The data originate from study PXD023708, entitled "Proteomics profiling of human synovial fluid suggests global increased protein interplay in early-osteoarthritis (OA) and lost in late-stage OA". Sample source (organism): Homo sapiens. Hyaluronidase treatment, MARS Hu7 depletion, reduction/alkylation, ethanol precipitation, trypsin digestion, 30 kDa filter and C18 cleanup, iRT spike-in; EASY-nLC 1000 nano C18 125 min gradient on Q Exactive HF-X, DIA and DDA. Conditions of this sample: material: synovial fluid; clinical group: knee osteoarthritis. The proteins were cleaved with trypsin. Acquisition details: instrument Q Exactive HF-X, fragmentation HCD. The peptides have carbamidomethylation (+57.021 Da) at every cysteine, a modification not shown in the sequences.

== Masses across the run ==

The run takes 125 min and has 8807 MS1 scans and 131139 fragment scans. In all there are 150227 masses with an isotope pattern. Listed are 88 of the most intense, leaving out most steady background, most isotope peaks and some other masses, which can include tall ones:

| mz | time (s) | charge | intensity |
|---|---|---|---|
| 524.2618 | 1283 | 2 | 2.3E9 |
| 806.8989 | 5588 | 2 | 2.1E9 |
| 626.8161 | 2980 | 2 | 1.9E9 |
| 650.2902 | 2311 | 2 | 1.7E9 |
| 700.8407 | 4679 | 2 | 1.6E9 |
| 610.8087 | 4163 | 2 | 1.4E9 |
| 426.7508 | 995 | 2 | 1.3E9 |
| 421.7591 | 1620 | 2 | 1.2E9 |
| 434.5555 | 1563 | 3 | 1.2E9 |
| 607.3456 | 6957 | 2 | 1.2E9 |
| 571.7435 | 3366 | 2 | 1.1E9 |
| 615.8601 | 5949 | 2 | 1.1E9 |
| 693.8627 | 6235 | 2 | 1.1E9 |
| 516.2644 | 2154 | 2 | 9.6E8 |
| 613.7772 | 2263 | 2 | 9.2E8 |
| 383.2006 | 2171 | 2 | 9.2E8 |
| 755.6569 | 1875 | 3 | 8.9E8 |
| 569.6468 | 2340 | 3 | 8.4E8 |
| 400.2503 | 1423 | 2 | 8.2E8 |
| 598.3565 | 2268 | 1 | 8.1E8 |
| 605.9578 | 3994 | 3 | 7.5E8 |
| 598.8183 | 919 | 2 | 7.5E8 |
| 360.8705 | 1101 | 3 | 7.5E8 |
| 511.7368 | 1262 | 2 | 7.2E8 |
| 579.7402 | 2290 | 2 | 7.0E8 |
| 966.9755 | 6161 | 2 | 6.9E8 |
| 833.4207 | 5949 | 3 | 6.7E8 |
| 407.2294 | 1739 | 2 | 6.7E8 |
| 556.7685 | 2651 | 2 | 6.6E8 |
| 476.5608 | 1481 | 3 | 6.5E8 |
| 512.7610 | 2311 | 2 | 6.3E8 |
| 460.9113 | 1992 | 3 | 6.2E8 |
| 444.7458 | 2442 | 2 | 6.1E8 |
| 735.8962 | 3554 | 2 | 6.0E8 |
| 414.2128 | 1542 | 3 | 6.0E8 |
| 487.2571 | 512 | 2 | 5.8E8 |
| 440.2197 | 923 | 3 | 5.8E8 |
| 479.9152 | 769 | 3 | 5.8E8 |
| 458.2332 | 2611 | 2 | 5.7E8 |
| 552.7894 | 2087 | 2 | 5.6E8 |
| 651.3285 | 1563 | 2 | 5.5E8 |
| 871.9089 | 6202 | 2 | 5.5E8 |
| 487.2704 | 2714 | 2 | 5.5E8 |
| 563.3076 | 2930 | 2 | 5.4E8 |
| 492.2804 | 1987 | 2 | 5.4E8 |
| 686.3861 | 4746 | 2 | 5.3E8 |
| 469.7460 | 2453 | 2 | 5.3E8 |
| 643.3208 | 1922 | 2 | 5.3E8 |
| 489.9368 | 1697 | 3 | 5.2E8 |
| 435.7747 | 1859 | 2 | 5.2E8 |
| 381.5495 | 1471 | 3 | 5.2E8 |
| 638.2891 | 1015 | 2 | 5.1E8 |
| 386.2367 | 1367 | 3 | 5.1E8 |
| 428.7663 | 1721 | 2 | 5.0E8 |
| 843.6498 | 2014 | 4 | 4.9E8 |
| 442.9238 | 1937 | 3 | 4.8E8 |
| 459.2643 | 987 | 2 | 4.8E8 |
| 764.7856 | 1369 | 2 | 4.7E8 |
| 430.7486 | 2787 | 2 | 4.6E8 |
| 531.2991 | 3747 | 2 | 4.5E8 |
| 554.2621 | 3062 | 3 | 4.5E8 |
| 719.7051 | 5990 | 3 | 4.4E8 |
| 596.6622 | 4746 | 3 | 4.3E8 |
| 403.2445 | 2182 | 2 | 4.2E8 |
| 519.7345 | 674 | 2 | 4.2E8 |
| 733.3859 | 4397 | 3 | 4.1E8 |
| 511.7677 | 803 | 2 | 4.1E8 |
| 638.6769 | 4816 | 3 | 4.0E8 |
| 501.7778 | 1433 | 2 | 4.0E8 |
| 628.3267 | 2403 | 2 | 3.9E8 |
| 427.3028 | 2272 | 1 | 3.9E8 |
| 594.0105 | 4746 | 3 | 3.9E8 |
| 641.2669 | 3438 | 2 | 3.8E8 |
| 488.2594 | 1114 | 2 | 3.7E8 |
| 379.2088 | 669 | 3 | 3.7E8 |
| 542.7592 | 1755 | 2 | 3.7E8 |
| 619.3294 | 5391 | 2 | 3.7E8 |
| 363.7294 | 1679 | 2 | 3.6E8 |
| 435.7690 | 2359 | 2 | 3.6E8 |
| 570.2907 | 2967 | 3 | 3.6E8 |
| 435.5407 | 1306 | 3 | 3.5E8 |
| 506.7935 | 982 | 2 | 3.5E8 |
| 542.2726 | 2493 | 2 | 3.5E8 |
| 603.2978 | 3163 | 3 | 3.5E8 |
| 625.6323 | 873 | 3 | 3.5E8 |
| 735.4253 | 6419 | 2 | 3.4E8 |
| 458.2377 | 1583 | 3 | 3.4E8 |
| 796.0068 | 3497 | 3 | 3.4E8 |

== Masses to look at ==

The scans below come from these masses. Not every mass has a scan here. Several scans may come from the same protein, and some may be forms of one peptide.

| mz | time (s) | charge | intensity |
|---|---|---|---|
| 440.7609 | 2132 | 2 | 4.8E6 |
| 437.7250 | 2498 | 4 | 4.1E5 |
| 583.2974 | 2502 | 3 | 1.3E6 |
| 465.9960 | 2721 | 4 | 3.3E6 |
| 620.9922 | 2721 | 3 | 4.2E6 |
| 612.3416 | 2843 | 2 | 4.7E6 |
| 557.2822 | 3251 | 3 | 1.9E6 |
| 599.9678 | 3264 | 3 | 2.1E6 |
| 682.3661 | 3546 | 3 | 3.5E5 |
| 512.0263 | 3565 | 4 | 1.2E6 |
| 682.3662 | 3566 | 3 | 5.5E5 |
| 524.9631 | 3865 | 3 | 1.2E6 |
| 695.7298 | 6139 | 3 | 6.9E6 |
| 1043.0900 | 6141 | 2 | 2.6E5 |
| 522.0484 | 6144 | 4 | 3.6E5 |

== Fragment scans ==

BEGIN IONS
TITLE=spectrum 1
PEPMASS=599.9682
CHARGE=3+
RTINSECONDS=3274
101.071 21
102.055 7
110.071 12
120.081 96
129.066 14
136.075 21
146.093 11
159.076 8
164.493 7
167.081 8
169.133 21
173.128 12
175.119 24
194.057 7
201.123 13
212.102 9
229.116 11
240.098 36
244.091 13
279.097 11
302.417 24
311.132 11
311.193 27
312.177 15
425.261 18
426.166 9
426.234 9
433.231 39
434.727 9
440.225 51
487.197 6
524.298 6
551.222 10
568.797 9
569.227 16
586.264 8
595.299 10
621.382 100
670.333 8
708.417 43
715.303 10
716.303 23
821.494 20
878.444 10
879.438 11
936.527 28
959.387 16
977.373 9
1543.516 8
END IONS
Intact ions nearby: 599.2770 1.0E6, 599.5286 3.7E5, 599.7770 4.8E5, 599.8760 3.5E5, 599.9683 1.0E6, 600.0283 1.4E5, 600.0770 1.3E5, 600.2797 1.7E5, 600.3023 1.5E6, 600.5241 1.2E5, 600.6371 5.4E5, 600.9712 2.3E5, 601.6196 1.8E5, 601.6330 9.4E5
Fragment assignments:
y1 +R 175.119
y2 +H 312.177
y3 +I 425.261
y5 +PV 621.382
y5^2 311.193
y6 +S 708.417
y7 +L 821.494
y8 +D 936.527
b2-NH3 240.098
b3-NH3 311.132
b4-NH3 426.166
b6-H2O 569.227
b7-H2O 716.303
b9-H2O 959.387
a1 101.071
LS-CO internal 173.128
LS internal 201.123
DL internal 229.116
QD internal 244.091
imm H 110.071
imm F 120.081
Interpretation: QQADGSFQDLSPVIHR (high)
Protein: Complement C4-B (C4B, P0C0L5)

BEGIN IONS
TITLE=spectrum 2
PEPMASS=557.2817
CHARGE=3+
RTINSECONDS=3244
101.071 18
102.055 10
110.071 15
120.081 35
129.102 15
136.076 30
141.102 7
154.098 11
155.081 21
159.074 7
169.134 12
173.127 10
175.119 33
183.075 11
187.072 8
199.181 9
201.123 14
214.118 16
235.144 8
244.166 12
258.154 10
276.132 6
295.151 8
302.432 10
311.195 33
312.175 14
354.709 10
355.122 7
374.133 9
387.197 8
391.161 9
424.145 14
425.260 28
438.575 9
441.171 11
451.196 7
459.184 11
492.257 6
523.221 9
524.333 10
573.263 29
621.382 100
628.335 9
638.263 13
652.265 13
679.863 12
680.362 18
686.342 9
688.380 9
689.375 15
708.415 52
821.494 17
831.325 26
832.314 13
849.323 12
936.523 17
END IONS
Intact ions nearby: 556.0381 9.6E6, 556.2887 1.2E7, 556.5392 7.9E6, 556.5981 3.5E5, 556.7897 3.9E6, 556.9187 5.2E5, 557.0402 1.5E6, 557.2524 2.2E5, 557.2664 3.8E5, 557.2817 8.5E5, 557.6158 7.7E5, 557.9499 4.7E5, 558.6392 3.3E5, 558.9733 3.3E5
Relative to scan 1, this peptide measures about 128.06 Da lighter. Shared peaks include scan 1's y1, y2, y3, y5, y5^2, y6, y7 and y8.
Fragment assignments:
y1 +R 175.119
y2 +H 312.175
y3 +I 425.260
y4 +V 524.333
y5 +P 621.382
y5^2 311.195
y6 +S 708.415
y6^2 354.709
y7 +L 821.494
y8 +D 936.523
b5 459.184
b8 +FQD 849.323
y2-NH3 295.151
b2-NH3 183.075
b4-NH3 355.122
b5-H2O 441.171
b8-H2O 831.325
b8-NH3 832.314
a1 101.071
AD-CO internal 159.074
LS-CO internal 173.127
AD internal 187.072
LS internal 201.123
FQ internal 276.132
FQD internal 391.161
imm H 110.071
imm F 120.081
Interpretation: QADGSFQDLSPVIHR (very high)
Protein: Complement C4-B (C4B, P0C0L5)

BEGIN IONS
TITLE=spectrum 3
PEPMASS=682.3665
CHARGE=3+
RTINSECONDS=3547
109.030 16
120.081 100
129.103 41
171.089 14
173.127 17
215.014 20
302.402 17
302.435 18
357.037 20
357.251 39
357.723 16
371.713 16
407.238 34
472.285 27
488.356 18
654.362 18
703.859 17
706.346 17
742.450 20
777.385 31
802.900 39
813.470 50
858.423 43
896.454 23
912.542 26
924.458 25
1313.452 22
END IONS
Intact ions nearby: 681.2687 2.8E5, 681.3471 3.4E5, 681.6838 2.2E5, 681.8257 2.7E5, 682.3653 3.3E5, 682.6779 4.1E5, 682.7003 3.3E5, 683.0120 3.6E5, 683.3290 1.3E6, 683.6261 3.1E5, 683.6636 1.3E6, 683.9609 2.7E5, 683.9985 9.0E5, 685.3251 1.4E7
Fragment assignments:
y3 +PLK 357.251
y8 858.423
b7 742.450
b8 +A 813.470
b8^2 407.238
b9 +V 912.542
y1-H2O 129.103
imm F 120.081
Interpretation: IALHHGLAVFQDEGAEPLK (high)
Protein: Complement C4-B (C4B, P0C0L5) (or a close relative)

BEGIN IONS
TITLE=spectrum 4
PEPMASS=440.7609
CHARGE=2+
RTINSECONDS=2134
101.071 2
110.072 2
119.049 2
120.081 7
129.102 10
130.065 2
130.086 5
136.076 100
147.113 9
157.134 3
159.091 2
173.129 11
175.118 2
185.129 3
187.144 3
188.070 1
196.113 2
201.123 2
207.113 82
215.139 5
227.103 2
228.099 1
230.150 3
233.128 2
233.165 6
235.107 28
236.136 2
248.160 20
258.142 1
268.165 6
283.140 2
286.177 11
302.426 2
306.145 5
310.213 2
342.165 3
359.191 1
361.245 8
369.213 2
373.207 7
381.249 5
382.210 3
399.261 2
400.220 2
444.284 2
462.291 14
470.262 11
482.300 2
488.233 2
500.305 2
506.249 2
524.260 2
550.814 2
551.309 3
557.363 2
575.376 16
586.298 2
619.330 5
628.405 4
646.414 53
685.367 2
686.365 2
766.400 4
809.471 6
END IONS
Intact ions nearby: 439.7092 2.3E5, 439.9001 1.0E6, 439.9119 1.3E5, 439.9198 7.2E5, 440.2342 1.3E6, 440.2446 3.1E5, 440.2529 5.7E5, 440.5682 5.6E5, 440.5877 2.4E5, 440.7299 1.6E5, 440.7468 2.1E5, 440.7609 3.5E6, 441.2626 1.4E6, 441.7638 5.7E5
Fragment assignments:
y1 +K 147.113
y2 +T 248.160
y3 +L 361.245
y4 +T 462.291
y5 +L 575.376
y6 +A 646.414
y7 +Y 809.471
b2 +AY 235.107
b3 +A 306.145
y1-H2O 129.102
y1-NH3 130.086
y2-H2O 230.150
y4-H2O 444.284
y5-H2O 557.363
y6-H2O 628.405
a2 207.113
AL-CO internal 157.134
AL internal 185.129
LT-CO internal 187.144
LT internal 215.139
ALT-H2O internal 268.165
ALT internal 286.177
ALTL internal 399.261
imm Y 136.076
Interpretation: AYALTLTK (very high)
Protein: Complement C4-B (C4B, P0C0L5) (or a close relative)

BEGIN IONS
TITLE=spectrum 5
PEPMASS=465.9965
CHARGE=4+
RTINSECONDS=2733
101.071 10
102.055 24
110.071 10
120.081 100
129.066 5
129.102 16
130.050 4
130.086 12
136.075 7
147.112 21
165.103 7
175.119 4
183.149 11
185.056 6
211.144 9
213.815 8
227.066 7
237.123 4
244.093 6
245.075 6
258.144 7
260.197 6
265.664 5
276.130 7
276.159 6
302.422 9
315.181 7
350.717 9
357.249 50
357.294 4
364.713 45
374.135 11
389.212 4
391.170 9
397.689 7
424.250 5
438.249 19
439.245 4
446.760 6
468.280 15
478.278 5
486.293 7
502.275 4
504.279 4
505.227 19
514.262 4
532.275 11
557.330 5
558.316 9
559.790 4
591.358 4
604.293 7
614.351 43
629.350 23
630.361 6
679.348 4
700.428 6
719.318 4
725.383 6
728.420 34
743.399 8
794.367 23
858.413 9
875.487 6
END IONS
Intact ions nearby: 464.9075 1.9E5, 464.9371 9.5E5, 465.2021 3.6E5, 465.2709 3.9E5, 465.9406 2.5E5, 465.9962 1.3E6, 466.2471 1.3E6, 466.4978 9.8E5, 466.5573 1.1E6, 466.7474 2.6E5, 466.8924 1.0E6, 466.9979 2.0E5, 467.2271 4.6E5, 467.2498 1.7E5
Relative to scan 3, the neutral mass is about 184.12 Da lighter. Recurring here: that scan's y3 and y8. Shifted by that mass, divided by the ion's charge: scan 3's b7 to 558.316 (b5 here), b8 to 629.350 (b6 here), b8^2 to 315.181 (b6^2 here), b9 to 728.420 (b7 here).
Fragment assignments:
y1 +K 147.112
y2 +L 260.197
y3 +P 357.249
y4 +E 486.293
y5 +A 557.330
y6 +G 614.351
y7 +E 743.399
y8 +D 858.413
b5 558.316
b6 +A 629.350
b6^2 315.181
b7 +V 728.420
b7^2 364.713
b8 +F 875.487
b8^2 438.249
b9^2 +Q 502.275
b10^2 +D 559.790
y1-H2O 129.102
y1-NH3 130.086
y4-H2O 468.280
y7-H2O 725.383
a7 700.428
GA internal 129.066
PL-CO internal 183.149
PL internal 211.144
DE-H2O internal 227.066
QD internal 244.093
DE internal 245.075
imm Q 101.071
imm E 102.055
imm H 110.071
imm F 120.081
Interpretation: LHHGLAVFQDEGAEPLK (very high)
Protein: Complement C4-B (C4B, P0C0L5) (or a close relative)

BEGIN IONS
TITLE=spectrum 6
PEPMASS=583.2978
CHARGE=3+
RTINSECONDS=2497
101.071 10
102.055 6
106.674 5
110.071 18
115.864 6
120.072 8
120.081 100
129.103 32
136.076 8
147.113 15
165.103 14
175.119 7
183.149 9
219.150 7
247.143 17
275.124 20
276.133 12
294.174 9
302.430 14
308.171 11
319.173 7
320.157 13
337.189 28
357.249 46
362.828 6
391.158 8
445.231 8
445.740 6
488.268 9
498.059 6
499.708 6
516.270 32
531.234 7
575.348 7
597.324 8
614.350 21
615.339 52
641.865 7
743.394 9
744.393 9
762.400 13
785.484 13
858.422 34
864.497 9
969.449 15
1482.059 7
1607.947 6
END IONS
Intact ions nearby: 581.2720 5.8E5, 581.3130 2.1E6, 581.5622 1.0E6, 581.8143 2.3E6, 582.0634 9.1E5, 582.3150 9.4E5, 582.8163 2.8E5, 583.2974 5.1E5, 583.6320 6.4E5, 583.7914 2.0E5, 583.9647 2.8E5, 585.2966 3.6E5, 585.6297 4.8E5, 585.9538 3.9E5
Against scan 5, this peptide measures about 113.09 Da lighter. Shared peaks include scan 5's y1, y3, y6, y7 and y8. Moved by the same mass, divided by the ion's charge: that scan's b5 to 445.231 (b4 here), b6 to 516.270 (b5 here), b7 to 615.339 (b6 here), b7^2 to 308.171 (b6^2 here), b8 to 762.400 (b7 here).
Fragment assignments:
y1 +K 147.113
y3 +PL 357.249
y6 +GAE 614.350
y7 +E 743.394
y8 +D 858.422
b2 +HH 275.124
b4 +GL 445.231
b5 +A 516.270
b6 +V 615.339
b6^2 308.171
b7 +F 762.400
b8^2 +Q 445.740
y1-H2O 129.103
y9-NH3 969.449
b6-H2O 597.324
b7-H2O 744.393
VF-CO internal 219.150
VF internal 247.143
FQ internal 276.133
imm Q 101.071
imm E 102.055
imm H 110.071
imm F 120.081
Interpretation: HHGLAVFQDEGAEPLK (very high)
Protein: Complement C4-B (C4B, P0C0L5) (or a close relative)

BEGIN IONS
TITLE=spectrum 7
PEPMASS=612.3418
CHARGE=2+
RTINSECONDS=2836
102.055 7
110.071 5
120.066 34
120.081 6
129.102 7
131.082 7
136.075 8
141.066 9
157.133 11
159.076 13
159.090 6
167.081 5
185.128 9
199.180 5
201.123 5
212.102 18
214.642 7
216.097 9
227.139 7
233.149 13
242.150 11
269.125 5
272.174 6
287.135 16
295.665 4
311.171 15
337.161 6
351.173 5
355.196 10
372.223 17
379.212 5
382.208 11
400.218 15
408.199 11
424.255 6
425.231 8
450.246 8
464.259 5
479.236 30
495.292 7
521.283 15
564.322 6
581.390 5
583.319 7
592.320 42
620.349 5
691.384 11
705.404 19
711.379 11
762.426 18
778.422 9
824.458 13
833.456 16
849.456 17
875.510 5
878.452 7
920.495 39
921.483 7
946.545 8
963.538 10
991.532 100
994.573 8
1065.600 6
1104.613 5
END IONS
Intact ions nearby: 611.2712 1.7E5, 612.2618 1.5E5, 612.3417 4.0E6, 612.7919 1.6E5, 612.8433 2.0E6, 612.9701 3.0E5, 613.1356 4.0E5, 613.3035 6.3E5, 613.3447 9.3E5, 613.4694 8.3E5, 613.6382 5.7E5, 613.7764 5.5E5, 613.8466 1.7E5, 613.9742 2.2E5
Fragment assignments:
y1 +T 120.066
y2 +I 233.149
y6 583.319
y8 +GA 711.379
y9 +L 824.458
y11 +GL 994.573
y12 +A 1065.600
b2 +AS 159.076
b4 +AG 287.135
b5 +L 400.218
b9 778.422
b10 +A 849.456
b10^2 425.231
b11 +A 920.495
b12 +A 991.532
b13 +I 1104.613
y1-H2O 102.055
b2-H2O 141.066
b3-H2O 212.102
b4-H2O 269.125
b5-H2O 382.208
b6-H2O 495.292
a2 131.082
a5 372.223
a12 963.538
AI-CO internal 157.133
AI internal 185.128
SAG internal 216.097
AGL internal 242.150
GAHA internal 337.161
imm H 110.071
Interpretation: ASAGLLGAHAAAIT (very high)
Protein: Complement C4-B (C4B, P0C0L5) (or a close relative)

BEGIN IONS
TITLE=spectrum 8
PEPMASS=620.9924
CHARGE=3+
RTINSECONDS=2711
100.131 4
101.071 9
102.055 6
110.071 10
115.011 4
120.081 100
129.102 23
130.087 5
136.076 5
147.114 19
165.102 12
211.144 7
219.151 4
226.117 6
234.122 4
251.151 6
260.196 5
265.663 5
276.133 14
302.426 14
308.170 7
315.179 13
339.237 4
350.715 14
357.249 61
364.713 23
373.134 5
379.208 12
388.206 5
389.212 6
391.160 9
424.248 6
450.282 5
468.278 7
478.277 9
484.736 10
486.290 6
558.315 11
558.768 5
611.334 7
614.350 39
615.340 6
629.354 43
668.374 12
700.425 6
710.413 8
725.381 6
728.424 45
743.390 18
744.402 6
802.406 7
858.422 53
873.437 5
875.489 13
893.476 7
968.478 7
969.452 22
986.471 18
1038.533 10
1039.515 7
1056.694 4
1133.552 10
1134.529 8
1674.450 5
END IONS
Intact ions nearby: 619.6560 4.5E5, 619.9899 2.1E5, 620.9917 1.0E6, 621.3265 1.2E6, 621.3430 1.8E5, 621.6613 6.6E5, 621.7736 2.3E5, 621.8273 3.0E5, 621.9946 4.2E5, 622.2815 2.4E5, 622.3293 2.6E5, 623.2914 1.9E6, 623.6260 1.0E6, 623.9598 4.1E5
The same neutral mass as scan 5, in a different charge state and at about the same time. Recurring here: that scan's b8, y1, y2, y3, y4, y6, y7 and y8.
Fragment assignments:
y1 +K 147.114
y2 +L 260.196
y3 +P 357.249
y4 +E 486.290
y6 +GA 614.350
y7 +E 743.390
y8 +D 858.422
y9 +Q 986.471
y10 +F 1133.552
b2 +LH 251.151
b3 +H 388.206
b5 +GL 558.315
b6 +A 629.354
b6^2 315.179
b7 +V 728.424
b7^2 364.713
b8 +F 875.489
y1-H2O 129.102
y1-NH3 130.087
y3-H2O 339.237
y4-H2O 468.278
y7-H2O 725.381
y9-H2O 968.478
y9-NH3 969.452
y9-H2O^2 484.736
y10-NH3^2 558.768
b6-H2O 611.334
b7-H2O 710.413
a7 700.425
PL internal 211.144
FQ internal 276.133
HGL internal 308.170
QDE internal 373.134
HGLA internal 379.208
FQD internal 391.160
imm Q 101.071
imm E 102.055
imm H 110.071
imm F 120.081
Interpretation: LHHGLAVFQDEGAEPLK (very high)
Protein: Complement C4-B (C4B, P0C0L5) (or a close relative)

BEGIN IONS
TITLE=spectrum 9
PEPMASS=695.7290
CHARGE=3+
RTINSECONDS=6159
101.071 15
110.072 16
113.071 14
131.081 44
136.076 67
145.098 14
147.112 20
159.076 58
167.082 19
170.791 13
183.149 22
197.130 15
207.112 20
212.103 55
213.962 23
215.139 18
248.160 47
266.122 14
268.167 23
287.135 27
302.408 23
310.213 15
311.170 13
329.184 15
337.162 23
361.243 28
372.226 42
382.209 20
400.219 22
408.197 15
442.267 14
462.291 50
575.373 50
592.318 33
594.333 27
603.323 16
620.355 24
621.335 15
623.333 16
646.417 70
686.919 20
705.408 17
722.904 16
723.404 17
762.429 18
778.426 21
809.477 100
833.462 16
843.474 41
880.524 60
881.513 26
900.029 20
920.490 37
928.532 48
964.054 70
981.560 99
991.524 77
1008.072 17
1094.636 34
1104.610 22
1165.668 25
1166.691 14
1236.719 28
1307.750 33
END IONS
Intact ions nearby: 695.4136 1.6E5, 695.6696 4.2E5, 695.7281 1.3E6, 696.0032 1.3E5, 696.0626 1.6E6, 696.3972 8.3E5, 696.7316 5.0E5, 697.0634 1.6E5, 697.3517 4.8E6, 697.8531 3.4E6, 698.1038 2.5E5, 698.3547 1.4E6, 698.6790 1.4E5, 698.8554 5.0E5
Against scan 7, the neutral mass is about 861.50 Da heavier. Shared peaks include that scan's b2, b4, b5, b9, b11, b12 and b13. Moved by the same mass: scan 7's y1 to 981.560 (y9 here), y2 to 1094.636 (y10 here).
Fragment assignments:
y1 +K 147.112
y2 +T 248.160
y3 +L 361.243
y4 +T 462.291
y5 +L 575.373
y6 +A 646.417
y7 +Y 809.477
y8 +A 880.524
y9 +T 981.560
y10 +I 1094.636
y11 +A 1165.668
y12 +A 1236.719
y13 +A 1307.750
y14^2 +H 722.904
y17^2 +LGA 843.474
y18^2 +L 900.029
y19^2 +G 928.532
y20^2 +A 964.054
b2 +AS 159.076
b4 +AG 287.135
b5 +L 400.219
b9 778.426
b11 +AA 920.490
b12 +A 991.524
b13 +I 1104.610
b14^2 +T 603.323
b3-H2O 212.103
b5-H2O 382.209
b14-H2O^2 594.333
a2 131.081
a5 372.226
IT-H2O internal 197.130
IT internal 215.139
GAH internal 266.122
GAHA internal 337.162
imm H 110.072
imm Y 136.076
y14^2+i 723.404
Interpretation: ASAGLLGAHAAAITAYALTLTK (very high)
Protein: Complement C4-B (C4B, P0C0L5) (or a close relative)

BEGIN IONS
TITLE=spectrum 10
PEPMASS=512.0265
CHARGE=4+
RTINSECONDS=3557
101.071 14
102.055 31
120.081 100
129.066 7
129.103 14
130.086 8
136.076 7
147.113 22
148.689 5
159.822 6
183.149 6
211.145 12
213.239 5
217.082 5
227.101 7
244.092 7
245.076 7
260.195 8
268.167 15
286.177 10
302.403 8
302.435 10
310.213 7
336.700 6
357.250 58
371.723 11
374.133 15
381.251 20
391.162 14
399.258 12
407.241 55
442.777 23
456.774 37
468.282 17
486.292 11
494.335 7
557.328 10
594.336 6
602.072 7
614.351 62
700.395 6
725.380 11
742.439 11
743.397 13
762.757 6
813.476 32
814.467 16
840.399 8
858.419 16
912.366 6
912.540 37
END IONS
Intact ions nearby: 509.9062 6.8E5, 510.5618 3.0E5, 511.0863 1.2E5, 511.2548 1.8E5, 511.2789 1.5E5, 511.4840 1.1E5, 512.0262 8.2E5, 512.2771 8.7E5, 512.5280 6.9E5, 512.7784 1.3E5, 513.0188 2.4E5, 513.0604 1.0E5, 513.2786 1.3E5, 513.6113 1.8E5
The same neutral mass as scan 3, in a different charge state and at about the same time. Recurring here: that scan's b7, b8, b8^2, b9, y3 and y8.
Fragment assignments:
y1 +K 147.113
y2 +L 260.195
y3 +P 357.250
y4 +E 486.292
y5 +A 557.328
y6 +G 614.351
y7 +E 743.397
y8 +D 858.419
b7 742.439
b7^2 371.723
b8 +A 813.476
b8^2 407.241
b9 +V 912.540
b9^2 456.774
b11^2 +FQ 594.336
y1-H2O 129.103
y1-NH3 130.086
y4-H2O 468.282
y7-H2O 725.380
y8-H2O 840.399
GA internal 129.066
PL-CO internal 183.149
PL internal 211.145
DE-CO internal 217.082
EP internal 227.101
QD internal 244.092
DE internal 245.076
FQD internal 391.162
imm Q 101.071
imm E 102.055
imm F 120.081
Interpretation: IALHHGLAVFQDEGAEPLK (very high)
Protein: Complement C4-B (C4B, P0C0L5) (or a close relative)

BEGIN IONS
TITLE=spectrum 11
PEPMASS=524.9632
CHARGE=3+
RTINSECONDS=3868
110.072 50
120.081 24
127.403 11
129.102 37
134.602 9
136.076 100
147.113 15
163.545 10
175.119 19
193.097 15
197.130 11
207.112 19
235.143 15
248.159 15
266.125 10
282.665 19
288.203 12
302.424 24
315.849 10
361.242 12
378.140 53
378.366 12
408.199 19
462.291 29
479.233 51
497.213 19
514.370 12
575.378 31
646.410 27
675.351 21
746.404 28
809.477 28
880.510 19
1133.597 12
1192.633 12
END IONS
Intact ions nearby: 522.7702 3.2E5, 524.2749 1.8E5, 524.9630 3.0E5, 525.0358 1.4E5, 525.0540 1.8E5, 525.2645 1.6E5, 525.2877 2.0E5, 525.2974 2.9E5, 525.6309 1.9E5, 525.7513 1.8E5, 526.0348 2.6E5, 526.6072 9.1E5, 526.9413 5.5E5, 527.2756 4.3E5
Against scan 9, the neutral mass is about 512.30 Da lighter. Shared peaks include scan 9's y1, y2, y3, y4, y5, y6, y7 and y8. Moved by the same mass: scan 9's b9 to 266.125 (b3 here), b11 to 408.199 (b5 here), b12 to 479.233 (b6 here).
Fragment assignments:
y1 +K 147.113
y2 +T 248.159
y3 +L 361.242
y4 +T 462.291
y5 +L 575.378
y6 +A 646.410
y7 +Y 809.477
y8 +A 880.510
b3 +GAH 266.125
b5 +AA 408.199
b6 +A 479.233
y1-H2O 129.102
b8-H2O 675.351
b9-H2O 746.404
imm H 110.072
imm Y 136.076
Interpretation: GAHAAAITAYALTLTK (very high)
Protein: Complement C4-B (C4B, P0C0L5) (or a close relative)

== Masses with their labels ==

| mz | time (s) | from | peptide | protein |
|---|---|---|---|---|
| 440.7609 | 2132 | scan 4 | AYALTLTK | C4B (or a close relative) |
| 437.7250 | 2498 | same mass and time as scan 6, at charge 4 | HHGLAVFQDEGAEPLK | C4B (or a close relative) |
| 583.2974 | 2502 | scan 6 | HHGLAVFQDEGAEPLK | C4B (or a close relative) |
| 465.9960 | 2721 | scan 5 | LHHGLAVFQDEGAEPLK | C4B (or a close relative) |
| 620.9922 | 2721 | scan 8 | LHHGLAVFQDEGAEPLK | C4B (or a close relative) |
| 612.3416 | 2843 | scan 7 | ASAGLLGAHAAAIT | C4B (or a close relative) |
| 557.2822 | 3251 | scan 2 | QADGSFQDLSPVIHR | C4B |
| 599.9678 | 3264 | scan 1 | QQADGSFQDLSPVIHR | C4B |
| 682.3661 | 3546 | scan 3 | IALHHGLAVFQDEGAEPLK | C4B (or a close relative) |
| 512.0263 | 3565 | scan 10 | IALHHGLAVFQDEGAEPLK | C4B (or a close relative) |
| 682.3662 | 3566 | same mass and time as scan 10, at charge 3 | IALHHGLAVFQDEGAEPLK | C4B (or a close relative) |
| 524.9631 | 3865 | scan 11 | GAHAAAITAYALTLTK | C4B (or a close relative) |
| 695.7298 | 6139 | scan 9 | ASAGLLGAHAAAITAYALTLTK | C4B (or a close relative) |
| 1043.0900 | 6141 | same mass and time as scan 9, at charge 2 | ASAGLLGAHAAAITAYALTLTK | C4B (or a close relative) |
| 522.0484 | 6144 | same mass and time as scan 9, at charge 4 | ASAGLLGAHAAAITAYALTLTK | C4B (or a close relative) |

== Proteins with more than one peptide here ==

- Scans 1, 2, 3, 4, 5, 6, 7, 8, 9, 10 and 11: 9 peptides of Complement C4-B (C4B, P0C0L5). These scans cover residues 1111-1126, 1147-1165 and 1183-1204 of its 1744 residues. 7 of the peptides could also come from a close relative.